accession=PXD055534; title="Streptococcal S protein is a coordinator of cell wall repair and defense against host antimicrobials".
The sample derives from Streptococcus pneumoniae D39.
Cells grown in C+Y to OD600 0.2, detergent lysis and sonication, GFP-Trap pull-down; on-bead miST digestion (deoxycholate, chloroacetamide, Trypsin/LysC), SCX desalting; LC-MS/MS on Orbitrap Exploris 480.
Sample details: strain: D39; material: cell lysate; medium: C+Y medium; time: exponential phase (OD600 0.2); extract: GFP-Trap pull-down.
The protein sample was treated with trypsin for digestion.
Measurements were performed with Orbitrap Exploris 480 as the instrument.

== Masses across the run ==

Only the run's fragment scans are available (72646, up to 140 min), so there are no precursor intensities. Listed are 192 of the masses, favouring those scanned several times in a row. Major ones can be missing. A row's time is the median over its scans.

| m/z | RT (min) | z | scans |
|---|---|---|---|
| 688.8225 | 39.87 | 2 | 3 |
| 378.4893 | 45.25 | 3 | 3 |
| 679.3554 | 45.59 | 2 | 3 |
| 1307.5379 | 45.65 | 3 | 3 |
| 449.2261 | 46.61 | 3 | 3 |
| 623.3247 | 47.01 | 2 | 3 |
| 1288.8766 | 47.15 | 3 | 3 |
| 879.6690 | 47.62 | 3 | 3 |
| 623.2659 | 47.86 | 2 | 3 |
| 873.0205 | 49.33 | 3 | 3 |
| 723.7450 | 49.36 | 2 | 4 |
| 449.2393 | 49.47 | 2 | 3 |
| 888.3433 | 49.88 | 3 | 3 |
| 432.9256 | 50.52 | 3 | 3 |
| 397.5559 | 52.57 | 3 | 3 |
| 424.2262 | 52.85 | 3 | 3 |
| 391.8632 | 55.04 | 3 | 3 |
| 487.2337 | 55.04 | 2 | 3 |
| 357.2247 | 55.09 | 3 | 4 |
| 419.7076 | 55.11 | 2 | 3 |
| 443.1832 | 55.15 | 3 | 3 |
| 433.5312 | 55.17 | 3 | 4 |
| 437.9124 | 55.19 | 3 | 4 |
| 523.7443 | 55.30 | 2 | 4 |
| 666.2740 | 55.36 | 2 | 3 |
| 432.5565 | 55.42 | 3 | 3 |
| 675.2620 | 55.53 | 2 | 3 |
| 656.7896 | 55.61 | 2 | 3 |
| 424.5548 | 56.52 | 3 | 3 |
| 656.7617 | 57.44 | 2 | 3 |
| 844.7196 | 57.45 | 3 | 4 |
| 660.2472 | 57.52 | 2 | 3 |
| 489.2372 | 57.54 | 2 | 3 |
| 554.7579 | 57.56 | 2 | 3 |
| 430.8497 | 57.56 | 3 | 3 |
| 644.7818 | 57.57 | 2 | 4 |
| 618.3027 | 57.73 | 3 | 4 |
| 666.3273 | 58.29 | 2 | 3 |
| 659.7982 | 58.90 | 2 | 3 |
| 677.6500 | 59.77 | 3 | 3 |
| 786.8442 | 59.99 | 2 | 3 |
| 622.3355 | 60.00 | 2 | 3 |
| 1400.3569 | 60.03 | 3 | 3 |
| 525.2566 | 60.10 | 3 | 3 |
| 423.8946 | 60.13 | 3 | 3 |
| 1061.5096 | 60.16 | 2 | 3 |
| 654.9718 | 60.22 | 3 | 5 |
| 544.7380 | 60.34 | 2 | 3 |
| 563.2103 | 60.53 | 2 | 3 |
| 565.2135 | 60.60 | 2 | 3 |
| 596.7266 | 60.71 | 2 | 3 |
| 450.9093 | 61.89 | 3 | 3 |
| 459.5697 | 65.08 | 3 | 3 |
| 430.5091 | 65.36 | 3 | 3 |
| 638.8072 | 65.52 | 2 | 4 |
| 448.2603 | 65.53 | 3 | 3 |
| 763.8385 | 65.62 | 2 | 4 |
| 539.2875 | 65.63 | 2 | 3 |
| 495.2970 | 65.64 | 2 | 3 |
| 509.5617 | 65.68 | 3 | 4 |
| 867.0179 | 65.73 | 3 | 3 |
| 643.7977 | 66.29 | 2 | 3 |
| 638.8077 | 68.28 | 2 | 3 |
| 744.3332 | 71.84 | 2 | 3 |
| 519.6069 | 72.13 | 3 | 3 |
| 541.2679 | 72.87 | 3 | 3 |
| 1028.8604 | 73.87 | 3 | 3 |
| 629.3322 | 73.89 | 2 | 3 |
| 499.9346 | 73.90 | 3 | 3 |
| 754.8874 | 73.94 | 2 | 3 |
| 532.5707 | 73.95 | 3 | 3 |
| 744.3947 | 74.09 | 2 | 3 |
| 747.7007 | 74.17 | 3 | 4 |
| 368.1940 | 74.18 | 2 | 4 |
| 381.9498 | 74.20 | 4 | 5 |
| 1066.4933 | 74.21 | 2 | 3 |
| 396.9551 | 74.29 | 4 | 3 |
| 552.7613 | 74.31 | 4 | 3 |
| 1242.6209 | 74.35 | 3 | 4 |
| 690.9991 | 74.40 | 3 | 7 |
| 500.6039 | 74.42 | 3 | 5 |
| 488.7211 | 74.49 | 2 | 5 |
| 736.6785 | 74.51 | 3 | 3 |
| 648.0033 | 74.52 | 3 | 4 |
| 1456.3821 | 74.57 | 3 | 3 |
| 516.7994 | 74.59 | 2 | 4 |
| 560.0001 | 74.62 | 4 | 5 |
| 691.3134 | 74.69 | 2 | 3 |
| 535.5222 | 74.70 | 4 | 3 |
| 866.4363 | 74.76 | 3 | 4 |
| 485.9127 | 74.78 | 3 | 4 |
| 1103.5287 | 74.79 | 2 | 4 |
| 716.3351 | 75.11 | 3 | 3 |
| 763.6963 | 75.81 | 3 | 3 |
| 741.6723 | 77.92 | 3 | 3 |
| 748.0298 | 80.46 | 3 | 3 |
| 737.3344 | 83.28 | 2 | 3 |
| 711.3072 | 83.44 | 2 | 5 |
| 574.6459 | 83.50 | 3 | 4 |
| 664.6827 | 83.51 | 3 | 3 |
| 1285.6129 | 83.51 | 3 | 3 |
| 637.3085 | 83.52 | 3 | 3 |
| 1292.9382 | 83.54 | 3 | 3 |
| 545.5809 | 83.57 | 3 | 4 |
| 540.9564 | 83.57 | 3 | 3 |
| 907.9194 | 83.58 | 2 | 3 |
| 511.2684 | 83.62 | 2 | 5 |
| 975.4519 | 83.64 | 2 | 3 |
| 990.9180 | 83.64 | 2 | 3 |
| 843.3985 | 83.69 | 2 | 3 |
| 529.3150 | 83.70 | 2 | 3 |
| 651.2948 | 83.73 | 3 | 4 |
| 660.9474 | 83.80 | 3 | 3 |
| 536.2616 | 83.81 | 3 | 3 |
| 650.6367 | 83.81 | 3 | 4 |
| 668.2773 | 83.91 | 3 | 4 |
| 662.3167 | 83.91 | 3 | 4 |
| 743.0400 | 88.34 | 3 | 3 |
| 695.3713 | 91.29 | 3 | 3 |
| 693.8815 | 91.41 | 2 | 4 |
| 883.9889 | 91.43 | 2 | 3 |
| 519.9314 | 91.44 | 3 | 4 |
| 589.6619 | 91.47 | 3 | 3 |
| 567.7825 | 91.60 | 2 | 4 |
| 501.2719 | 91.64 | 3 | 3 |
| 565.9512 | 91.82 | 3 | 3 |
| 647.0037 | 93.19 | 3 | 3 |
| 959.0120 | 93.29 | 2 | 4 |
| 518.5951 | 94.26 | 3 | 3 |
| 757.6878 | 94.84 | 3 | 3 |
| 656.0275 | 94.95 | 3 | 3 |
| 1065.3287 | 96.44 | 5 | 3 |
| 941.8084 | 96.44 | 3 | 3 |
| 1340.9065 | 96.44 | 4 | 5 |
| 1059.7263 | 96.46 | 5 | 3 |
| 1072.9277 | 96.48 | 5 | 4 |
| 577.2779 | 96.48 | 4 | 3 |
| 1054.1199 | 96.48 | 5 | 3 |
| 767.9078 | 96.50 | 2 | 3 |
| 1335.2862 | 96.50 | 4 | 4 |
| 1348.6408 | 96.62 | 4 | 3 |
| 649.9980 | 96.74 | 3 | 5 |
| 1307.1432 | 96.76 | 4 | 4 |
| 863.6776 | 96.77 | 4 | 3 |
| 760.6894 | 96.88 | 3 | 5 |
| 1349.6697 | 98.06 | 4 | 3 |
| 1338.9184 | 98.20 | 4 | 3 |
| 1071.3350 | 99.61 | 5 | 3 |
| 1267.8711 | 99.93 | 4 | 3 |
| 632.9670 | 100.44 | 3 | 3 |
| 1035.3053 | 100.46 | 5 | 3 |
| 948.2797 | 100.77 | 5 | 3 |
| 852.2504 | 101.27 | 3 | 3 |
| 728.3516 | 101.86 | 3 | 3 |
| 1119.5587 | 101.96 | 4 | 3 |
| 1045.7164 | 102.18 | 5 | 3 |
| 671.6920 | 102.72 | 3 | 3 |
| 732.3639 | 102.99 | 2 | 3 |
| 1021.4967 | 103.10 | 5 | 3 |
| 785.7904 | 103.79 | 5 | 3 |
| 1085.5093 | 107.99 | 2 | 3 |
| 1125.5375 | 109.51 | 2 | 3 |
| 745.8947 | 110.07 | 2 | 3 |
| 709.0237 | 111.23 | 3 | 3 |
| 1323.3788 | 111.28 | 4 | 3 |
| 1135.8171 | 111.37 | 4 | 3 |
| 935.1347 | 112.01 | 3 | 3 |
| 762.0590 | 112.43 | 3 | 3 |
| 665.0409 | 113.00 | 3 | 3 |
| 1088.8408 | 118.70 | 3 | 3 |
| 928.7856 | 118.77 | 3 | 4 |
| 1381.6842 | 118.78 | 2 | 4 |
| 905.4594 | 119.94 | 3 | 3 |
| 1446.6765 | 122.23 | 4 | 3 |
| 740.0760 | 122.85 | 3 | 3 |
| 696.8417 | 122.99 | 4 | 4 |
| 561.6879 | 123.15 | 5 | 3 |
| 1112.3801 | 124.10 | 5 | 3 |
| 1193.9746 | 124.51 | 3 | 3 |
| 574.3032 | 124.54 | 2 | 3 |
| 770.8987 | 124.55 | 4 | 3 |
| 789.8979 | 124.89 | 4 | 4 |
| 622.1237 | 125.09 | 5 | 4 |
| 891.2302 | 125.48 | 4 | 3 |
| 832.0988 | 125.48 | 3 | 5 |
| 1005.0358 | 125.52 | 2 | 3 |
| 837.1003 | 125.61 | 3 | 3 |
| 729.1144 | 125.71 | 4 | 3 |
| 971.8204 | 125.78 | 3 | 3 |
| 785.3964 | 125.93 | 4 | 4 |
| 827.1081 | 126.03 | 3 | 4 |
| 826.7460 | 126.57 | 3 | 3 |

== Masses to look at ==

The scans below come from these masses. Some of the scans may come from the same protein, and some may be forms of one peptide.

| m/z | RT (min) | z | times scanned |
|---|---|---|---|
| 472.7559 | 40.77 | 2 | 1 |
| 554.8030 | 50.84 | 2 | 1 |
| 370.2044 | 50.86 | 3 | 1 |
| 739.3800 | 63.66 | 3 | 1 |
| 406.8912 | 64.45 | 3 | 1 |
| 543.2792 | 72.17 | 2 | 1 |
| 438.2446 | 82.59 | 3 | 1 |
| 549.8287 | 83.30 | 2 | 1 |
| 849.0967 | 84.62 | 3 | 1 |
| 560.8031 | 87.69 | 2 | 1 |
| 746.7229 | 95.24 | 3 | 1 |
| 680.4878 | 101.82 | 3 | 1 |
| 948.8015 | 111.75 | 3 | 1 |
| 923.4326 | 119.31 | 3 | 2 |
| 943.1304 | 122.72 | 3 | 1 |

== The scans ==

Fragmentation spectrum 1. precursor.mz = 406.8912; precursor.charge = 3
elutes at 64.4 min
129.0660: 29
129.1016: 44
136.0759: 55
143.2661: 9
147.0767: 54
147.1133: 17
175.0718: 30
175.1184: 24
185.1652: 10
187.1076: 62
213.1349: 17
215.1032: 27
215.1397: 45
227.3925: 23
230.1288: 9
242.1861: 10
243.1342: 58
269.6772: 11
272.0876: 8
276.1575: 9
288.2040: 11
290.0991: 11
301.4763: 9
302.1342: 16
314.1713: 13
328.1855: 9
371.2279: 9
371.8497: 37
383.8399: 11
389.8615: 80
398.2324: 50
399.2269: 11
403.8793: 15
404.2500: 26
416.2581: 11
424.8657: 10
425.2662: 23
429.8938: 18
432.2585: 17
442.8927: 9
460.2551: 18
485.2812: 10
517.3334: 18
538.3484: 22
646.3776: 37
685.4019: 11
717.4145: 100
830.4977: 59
Fragment assignments:
ion	m/z
y1 +K	147.1133
y2 +E	276.1575
y3 +K	404.2500
y4 +L	517.3334
y5 +E	646.3776
y6 +A	717.4145
y7 +I	830.4977
b2 +SS	175.0718
b3 +D	290.0991
y1-H2O	129.1016
b3-H2O	272.0876
a2	147.0767
int SDV	302.1342
int IAE	314.1713
int DVI	328.1855
int ELK	371.2279
int DVIA	399.2269
ID: SSDVIAELKEK
Probability: 99%
Lower-ranked matches: none
Protein: Serine/threonine-protein kinase StkP (stkP, Q04J43)

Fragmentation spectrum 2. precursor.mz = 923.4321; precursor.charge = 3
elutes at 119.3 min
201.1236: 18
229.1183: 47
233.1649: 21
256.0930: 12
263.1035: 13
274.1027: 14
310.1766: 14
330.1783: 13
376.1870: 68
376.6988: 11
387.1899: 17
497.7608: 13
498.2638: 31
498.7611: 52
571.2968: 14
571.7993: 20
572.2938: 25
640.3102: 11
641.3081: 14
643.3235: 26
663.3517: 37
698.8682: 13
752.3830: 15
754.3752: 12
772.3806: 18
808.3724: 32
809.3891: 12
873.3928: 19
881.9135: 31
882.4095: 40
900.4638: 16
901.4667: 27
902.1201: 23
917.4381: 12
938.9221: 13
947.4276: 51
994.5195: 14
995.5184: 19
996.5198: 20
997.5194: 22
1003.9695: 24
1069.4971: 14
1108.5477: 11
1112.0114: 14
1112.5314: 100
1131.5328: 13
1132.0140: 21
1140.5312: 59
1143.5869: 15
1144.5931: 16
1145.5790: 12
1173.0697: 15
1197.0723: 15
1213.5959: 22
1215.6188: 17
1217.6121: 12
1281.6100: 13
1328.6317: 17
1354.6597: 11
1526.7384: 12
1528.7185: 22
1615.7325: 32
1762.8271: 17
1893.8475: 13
Fragment assignments:
ion	m/z
y5	643.3235
y6 +E	772.3806
y7 +K	900.4638
y9 +PD	1112.5314
y10 +T	1213.5959
y13 +SNN	1528.7185
y14 +S	1615.7325
y14^2	808.3724
y15 +F	1762.8271
y15^2	881.9135
y16 +M	1893.8475
y16^2	947.4276
y17^2 +I	1003.9695
y19^2 +SE	1112.0114
y20^2 +G	1140.5312
y21^2 +L	1197.0723
b2 +LD	229.1183
b3 +F	376.1870
y15-NH3^2	873.3928
y16-NH3^2	938.9221
y20-H2O^2	1131.5328
y20-NH3^2	1132.0140
a2	201.1236
parent-H2O^3	917.4381
int GSE-H2O	256.0930
int DF	263.1035
int GSE	274.1027
int LGSE	387.1899
y15^2 M+1	882.4095
ID: LDFLGSEIMFSSNNTPDKEYAYAR
Probability: 99%
Lower-ranked matches: none
Protein: Diaminopimelate decarboxylase (lysA, A0A0H2ZPJ5)

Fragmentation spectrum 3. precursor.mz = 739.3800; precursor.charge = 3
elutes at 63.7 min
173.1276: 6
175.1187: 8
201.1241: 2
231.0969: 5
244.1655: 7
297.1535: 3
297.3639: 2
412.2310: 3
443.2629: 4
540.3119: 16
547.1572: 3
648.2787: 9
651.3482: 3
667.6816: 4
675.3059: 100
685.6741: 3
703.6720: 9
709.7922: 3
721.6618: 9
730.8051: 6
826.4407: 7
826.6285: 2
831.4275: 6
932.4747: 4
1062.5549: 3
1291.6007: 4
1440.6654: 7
Fragment assignments:
ion	m/z
y2 +PK	244.1655
y7	831.4275
y8 +T	932.4747
y11 +TEE	1291.6007
b2 +SI	201.1241
b4 +KN	443.2629
b5 +P	540.3119
b8 +SQA	826.4407
y6-NH3	651.3482
a2	173.1276
int PQA	297.1535
ID: SIKNPSQAVTEETYQPQAPK
Probability: 90%
Lower-ranked matches: none
Protein: Serine/threonine-protein kinase StkP (stkP, Q04J43)

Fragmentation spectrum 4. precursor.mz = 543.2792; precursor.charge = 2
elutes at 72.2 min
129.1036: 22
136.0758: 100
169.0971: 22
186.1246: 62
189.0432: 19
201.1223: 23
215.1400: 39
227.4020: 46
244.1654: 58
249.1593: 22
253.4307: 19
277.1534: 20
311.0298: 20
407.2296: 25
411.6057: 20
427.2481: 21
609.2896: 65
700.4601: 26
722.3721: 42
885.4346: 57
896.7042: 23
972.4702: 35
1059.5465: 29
Fragment assignments:
ion	m/z
y2 +PK	244.1654
y3 +Y	407.2296
y5 +SD	609.2896
y6 +I	722.3721
y7 +Y	885.4346
y8 +S	972.4702
b2 +LS	201.1223
y1-H2O	129.1036
int YI-CO	249.1593
int YI	277.1534
Imm-Y	136.0758
ID: LSYISDYPK
Probability: 98%
Lower-ranked matches: none
Protein: Efflux transporter, RND family protein, MFP subunit (SPD_0686, A0A0H2ZLT7)

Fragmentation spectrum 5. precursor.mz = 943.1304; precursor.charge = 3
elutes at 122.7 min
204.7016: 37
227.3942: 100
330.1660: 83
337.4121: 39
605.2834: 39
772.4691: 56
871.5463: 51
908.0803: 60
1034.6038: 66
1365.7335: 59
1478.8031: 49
Fragment assignments:
ion	m/z
y7	772.4691
y8 +V	871.5463
y9 +Y	1034.6038
y12 +AME	1365.7335
y13 +L	1478.8031
b3 +ITD	330.1660
ID: ITDIGEEDGQQYLAMEYVAGLDLKR
Probability: 90%
Lower-ranked matches: none
Protein: Serine/threonine-protein kinase StkP (stkP, Q04J43)

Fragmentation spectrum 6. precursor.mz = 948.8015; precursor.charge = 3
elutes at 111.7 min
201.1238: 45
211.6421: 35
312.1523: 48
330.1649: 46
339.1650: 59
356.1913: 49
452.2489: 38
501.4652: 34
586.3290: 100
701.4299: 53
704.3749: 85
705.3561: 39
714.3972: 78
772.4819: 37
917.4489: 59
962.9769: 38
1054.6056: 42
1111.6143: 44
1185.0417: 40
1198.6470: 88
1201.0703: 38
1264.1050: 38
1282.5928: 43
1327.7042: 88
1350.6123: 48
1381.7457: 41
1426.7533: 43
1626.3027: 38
Fragment assignments:
ion	m/z
y6	701.4299
y7 +A	772.4819
y21^2	1201.0703
b3 +ITD	330.1649
b3-H2O	312.1523
ID: ITDIGEEDGQQYLAM[Oxidation]EYVAGLDLKR at M+1
Probability: 60%
Lower-ranked matches: none
Protein: Serine/threonine-protein kinase StkP (stkP, Q04J43), if the peptide is right

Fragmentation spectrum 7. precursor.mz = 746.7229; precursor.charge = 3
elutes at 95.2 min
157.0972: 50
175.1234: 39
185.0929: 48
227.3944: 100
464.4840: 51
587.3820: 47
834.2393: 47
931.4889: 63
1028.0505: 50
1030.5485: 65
Fragment assignments:
ion	m/z
y8	931.4889
y9 +V	1030.5485
b2 +SP	185.0929
a2	157.0972
ID: SPTGASQVMVHIVSNENLQVK
Probability: 60%
Lower-ranked matches: none
Protein: Efflux transporter, RND family protein, MFP subunit (SPD_0686, A0A0H2ZLT7), if the peptide is right

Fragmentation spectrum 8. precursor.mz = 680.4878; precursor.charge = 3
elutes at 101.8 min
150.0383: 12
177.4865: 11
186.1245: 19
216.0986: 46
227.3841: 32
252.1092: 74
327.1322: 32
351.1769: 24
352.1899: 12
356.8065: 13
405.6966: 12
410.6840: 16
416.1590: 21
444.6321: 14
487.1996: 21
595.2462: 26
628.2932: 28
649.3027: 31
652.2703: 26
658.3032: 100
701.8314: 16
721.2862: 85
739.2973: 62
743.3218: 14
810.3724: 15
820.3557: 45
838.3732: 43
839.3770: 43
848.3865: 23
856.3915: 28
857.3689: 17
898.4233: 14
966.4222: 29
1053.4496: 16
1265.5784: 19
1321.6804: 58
Fragment assignments: no ion series assigned
ID: not identified

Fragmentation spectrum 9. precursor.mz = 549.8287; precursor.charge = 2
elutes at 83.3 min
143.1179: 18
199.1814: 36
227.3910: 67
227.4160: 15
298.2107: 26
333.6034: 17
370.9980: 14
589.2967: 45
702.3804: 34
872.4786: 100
Fragment assignments:
ion	m/z
y5	589.2967
y6 +L	702.3804
y8 +AV	872.4786
b3 +IIA	298.2107
a2	199.1814
ID: IIAVLPTSER
Probability: 90%
Lower-ranked matches: none
Protein: YbbR-like lipoprotein, putative (SPD_1391, A0A0H2ZR21)

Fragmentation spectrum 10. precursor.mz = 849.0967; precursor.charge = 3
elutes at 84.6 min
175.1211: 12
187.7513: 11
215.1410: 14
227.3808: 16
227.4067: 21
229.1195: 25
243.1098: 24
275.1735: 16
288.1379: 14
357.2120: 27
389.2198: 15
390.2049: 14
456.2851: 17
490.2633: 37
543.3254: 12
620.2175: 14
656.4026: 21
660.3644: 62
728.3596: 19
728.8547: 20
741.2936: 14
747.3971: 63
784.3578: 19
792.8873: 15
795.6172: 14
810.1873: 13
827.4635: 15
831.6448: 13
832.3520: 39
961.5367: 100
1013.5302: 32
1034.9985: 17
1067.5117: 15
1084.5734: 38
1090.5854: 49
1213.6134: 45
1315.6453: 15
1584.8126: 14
Fragment assignments:
ion	m/z
y3 +GAK	275.1735
y4 +N	389.2198
y5 +T	490.2633
y7 +GL	660.3644
y8 +S	747.3971
y10 +IT	961.5367
y11 +E	1090.5854
b3 +KVE	357.2120
b4 +V	456.2851
b5 +S	543.3254
b6 +L	656.4026
b8 +GN	827.4635
b10 +AD	1013.5302
b11 +A	1084.5734
b12 +E	1213.6134
b14^2 +NQ	728.3596
b15^2 +E	792.8873
y13-NH3	1315.6453
b15-NH3^2	784.3578
int IT	215.1410
int VE	229.1195
int NQ	243.1098
b14^2 M+1	728.8547
ID: KVEVSLGNADAENQEITSGLTNGAK
Probability: 99%
Lower-ranked matches: none
Protein: Efflux transporter, RND family protein, MFP subunit (SPD_0686, A0A0H2ZLT7)

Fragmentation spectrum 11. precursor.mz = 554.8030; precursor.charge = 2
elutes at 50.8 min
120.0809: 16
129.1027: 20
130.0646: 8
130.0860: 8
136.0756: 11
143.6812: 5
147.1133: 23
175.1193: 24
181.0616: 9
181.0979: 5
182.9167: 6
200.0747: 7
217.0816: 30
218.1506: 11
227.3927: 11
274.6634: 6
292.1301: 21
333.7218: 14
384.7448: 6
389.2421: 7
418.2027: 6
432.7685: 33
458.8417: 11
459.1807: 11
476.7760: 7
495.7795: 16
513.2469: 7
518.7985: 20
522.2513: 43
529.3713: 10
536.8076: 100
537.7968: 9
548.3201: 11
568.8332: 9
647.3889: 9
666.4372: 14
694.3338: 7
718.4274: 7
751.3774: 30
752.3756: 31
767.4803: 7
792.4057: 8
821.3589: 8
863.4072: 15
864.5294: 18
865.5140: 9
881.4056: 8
Fragment assignments:
ion	m/z
y1 +K	147.1133
y2 +A	218.1506
y5 +LVV	529.3713
y6 +H	666.4372
y6^2	333.7218
y7 +T	767.4803
y8 +P	864.5294
y8^2	432.7685
y1-H2O	129.1027
y1-NH3	130.0860
a2	217.0816
int PTHLV	548.3201
int PTHLVV	647.3889
ID: DEPTHLVVAK
Probability: 99%
Lower-ranked matches: none
Protein: Efflux transporter, RND family protein, MFP subunit (SPD_0686, A0A0H2ZLT7)

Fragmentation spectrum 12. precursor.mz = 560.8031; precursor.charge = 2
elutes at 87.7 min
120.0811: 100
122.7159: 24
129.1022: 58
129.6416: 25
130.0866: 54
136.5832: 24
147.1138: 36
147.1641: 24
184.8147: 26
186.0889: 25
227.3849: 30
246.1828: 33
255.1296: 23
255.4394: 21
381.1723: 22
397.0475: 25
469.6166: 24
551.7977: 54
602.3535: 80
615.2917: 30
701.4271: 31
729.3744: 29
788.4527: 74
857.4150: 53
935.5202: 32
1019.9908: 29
Fragment assignments:
ion	m/z
y1 +K	147.1138
y2 +V	246.1828
y5 +NIE	602.3535
y6 +V	701.4271
y7 +S	788.4527
y8 +F	935.5202
b2 +QG	186.0889
y1-H2O	129.1022
y1-NH3	130.0866
b6-H2O	615.2917
b8-H2O	857.4150
parent-H2O^2	551.7977
Imm-F	120.0811
ID: QGFSVNIEVK
Probability: 99%
Lower-ranked matches: none
Protein: Efflux transporter, RND family protein, MFP subunit (SPD_0686, A0A0H2ZLT7)

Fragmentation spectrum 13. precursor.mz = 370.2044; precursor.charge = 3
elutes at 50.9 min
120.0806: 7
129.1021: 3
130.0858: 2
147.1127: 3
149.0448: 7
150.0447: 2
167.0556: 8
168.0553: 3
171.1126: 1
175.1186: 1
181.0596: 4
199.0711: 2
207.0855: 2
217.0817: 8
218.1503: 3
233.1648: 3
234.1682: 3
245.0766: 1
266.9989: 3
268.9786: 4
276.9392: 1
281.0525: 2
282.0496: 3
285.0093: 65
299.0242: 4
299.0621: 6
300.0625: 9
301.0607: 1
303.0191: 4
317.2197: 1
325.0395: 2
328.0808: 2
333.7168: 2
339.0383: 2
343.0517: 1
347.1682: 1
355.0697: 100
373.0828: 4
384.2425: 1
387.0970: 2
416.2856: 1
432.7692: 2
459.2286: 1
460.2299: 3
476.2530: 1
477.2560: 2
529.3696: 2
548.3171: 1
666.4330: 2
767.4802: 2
The same neutral mass as scan 11, at another charge and at about the same time. Shared peaks include scan 11's y1, y2, y5, y6, y6^2, y7 and y8^2.
Fragment assignments:
ion	m/z
y1 +K	147.1127
y2 +A	218.1503
y3 +V	317.2197
y4 +V	416.2856
y5 +L	529.3696
y6 +H	666.4330
y6^2	333.7168
y7 +T	767.4802
y7^2	384.2425
y8^2 +P	432.7692
b2 +DE	245.0766
b6^2	347.1682
y1-H2O	129.1021
y1-NH3	130.0858
a2	217.0817
ID: DEPTHLVVAK
Probability: 90%
Lower-ranked matches: none
Protein: Efflux transporter, RND family protein, MFP subunit (SPD_0686, A0A0H2ZLT7)

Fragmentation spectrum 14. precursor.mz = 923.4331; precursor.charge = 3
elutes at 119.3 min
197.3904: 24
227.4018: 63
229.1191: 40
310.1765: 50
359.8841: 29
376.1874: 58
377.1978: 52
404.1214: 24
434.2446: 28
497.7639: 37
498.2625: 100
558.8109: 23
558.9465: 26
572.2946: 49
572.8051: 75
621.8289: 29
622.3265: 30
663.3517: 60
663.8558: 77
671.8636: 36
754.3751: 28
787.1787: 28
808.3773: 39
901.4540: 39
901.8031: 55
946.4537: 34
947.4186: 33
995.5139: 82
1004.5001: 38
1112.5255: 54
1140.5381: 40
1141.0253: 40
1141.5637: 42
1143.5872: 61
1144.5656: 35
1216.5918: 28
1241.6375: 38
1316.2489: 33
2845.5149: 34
The same precursor as scan 2 and at about the same time. Recurring here: scan 2's b2, b3, y9, y14^2, y16^2 and y20^2.
Fragment assignments:
ion	m/z
y9	1112.5255
y14^2	808.3773
y16^2 +MF	947.4186
y20^2	1140.5381
b2 +LD	229.1191
b3 +F	376.1874
ID: LDFLGSEIMFSSNNTPDKEYAYAR
Probability: 90%
Lower-ranked matches: none
Protein: Diaminopimelate decarboxylase (lysA, A0A0H2ZPJ5)

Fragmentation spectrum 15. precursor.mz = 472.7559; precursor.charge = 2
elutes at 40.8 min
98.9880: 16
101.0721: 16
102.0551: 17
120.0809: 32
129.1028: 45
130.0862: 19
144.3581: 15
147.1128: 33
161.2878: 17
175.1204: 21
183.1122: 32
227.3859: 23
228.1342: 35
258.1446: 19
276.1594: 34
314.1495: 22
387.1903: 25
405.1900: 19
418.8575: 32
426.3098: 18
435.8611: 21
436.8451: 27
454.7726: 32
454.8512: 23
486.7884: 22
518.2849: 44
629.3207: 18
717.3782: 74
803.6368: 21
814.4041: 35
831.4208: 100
Fragment assignments:
ion	m/z
y1 +K	147.1128
y4 +IEE	518.2849
y6 +AQ	717.3782
y7 +N	831.4208
b2 +IN	228.1342
y1-H2O	129.1028
y1-NH3	130.0862
y2-H2O	258.1446
y3-H2O	387.1903
y5-NH3	629.3207
Imm-Q	101.0721
Imm-E	102.0551
ID: INAQIEEK
Probability: 99%
Lower-ranked matches: none
Protein: Cell division protein FtsL (ftsL, Q8DR70)

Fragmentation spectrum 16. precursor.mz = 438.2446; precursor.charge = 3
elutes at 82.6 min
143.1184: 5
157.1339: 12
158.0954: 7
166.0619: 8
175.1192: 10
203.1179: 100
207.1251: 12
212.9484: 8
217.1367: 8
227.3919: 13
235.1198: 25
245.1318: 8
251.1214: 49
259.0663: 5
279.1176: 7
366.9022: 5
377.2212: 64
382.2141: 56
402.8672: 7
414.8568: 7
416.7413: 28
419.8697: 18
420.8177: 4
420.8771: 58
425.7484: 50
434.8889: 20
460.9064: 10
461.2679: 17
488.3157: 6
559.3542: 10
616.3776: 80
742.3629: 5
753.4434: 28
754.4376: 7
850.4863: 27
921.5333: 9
Fragment assignments:
ion	m/z
y1 +R	175.1192
y4 +LVT	488.3157
y5 +A	559.3542
y6 +G	616.3776
y7 +H	753.4434
y7^2	377.2212
y8 +P	850.4863
y8^2	425.7484
y9 +A	921.5333
y9^2	461.2679
b2 +FM	279.1176
y1-NH3	158.0954
y8-H2O^2	416.7413
a2	251.1214
int PH-CO	207.1251
int ML-CO	217.1367
int PH	235.1198
int ML	245.1318
ID: FMLAPHGALVTR
Probability: 99%
Lower-ranked matches: none
Protein: Diaminopimelate decarboxylase (lysA, A0A0H2ZPJ5)

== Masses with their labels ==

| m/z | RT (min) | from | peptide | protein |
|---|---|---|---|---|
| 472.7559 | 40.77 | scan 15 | INAQIEEK | ftsL |
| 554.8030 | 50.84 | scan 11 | DEPTHLVVAK | Efflux transporter, RND family protein, MFP subunit (A0A0H2ZLT7) |
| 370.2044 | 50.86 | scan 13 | DEPTHLVVAK | Efflux transporter, RND family protein, MFP subunit (A0A0H2ZLT7) |
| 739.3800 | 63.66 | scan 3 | SIKNPSQAVTEETYQPQAPK | stkP |
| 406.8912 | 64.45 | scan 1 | SSDVIAELKEK | stkP |
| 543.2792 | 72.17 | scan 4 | LSYISDYPK | Efflux transporter, RND family protein, MFP subunit (A0A0H2ZLT7) |
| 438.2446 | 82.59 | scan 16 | FMLAPHGALVTR | lysA |
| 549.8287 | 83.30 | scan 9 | IIAVLPTSER | YbbR-like lipoprotein, putative (A0A0H2ZR21) |
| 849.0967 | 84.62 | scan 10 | KVEVSLGNADAENQEITSGLTNGAK | Efflux transporter, RND family protein, MFP subunit (A0A0H2ZLT7) |
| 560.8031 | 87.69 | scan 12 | QGFSVNIEVK | Efflux transporter, RND family protein, MFP subunit (A0A0H2ZLT7) |
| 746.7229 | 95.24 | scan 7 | SPTGASQVMVHIVSNENLQVK (uncertain) | Efflux transporter, RND family protein, MFP subunit (A0A0H2ZLT7), if the peptide is right |
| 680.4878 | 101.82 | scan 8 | no label | - |
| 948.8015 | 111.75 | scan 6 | ITDIGEEDGQQYLAM[Oxidation]EYVAGLDLKR at M+1 (uncertain) | stkP, if the peptide is right |
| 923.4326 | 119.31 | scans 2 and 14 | LDFLGSEIMFSSNNTPDKEYAYAR | lysA |
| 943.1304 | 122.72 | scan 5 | ITDIGEEDGQQYLAMEYVAGLDLKR | stkP |

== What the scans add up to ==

- Scans 1, 3 and 5: 3 peptides of Serine/threonine-protein kinase StkP (stkP, Q04J43). These scans cover residues 76-100, 318-337 and 448-458 of its 659 residues. Scan 6 may belong here too.
- Scans 2, 14 and 16: 2 peptides of Diaminopimelate decarboxylase (lysA, A0A0H2ZPJ5). These scans cover residues 86-109 and 275-286 of its 416 residues.
- Scans 4, 10, 11, 12 and 13: 4 peptides of Efflux transporter, RND family protein, MFP subunit (SPD_0686, A0A0H2ZLT7). These scans cover residues 43-52, 270-278, 311-320 and 353-377 of its 399 residues. Scan 7 may belong here too.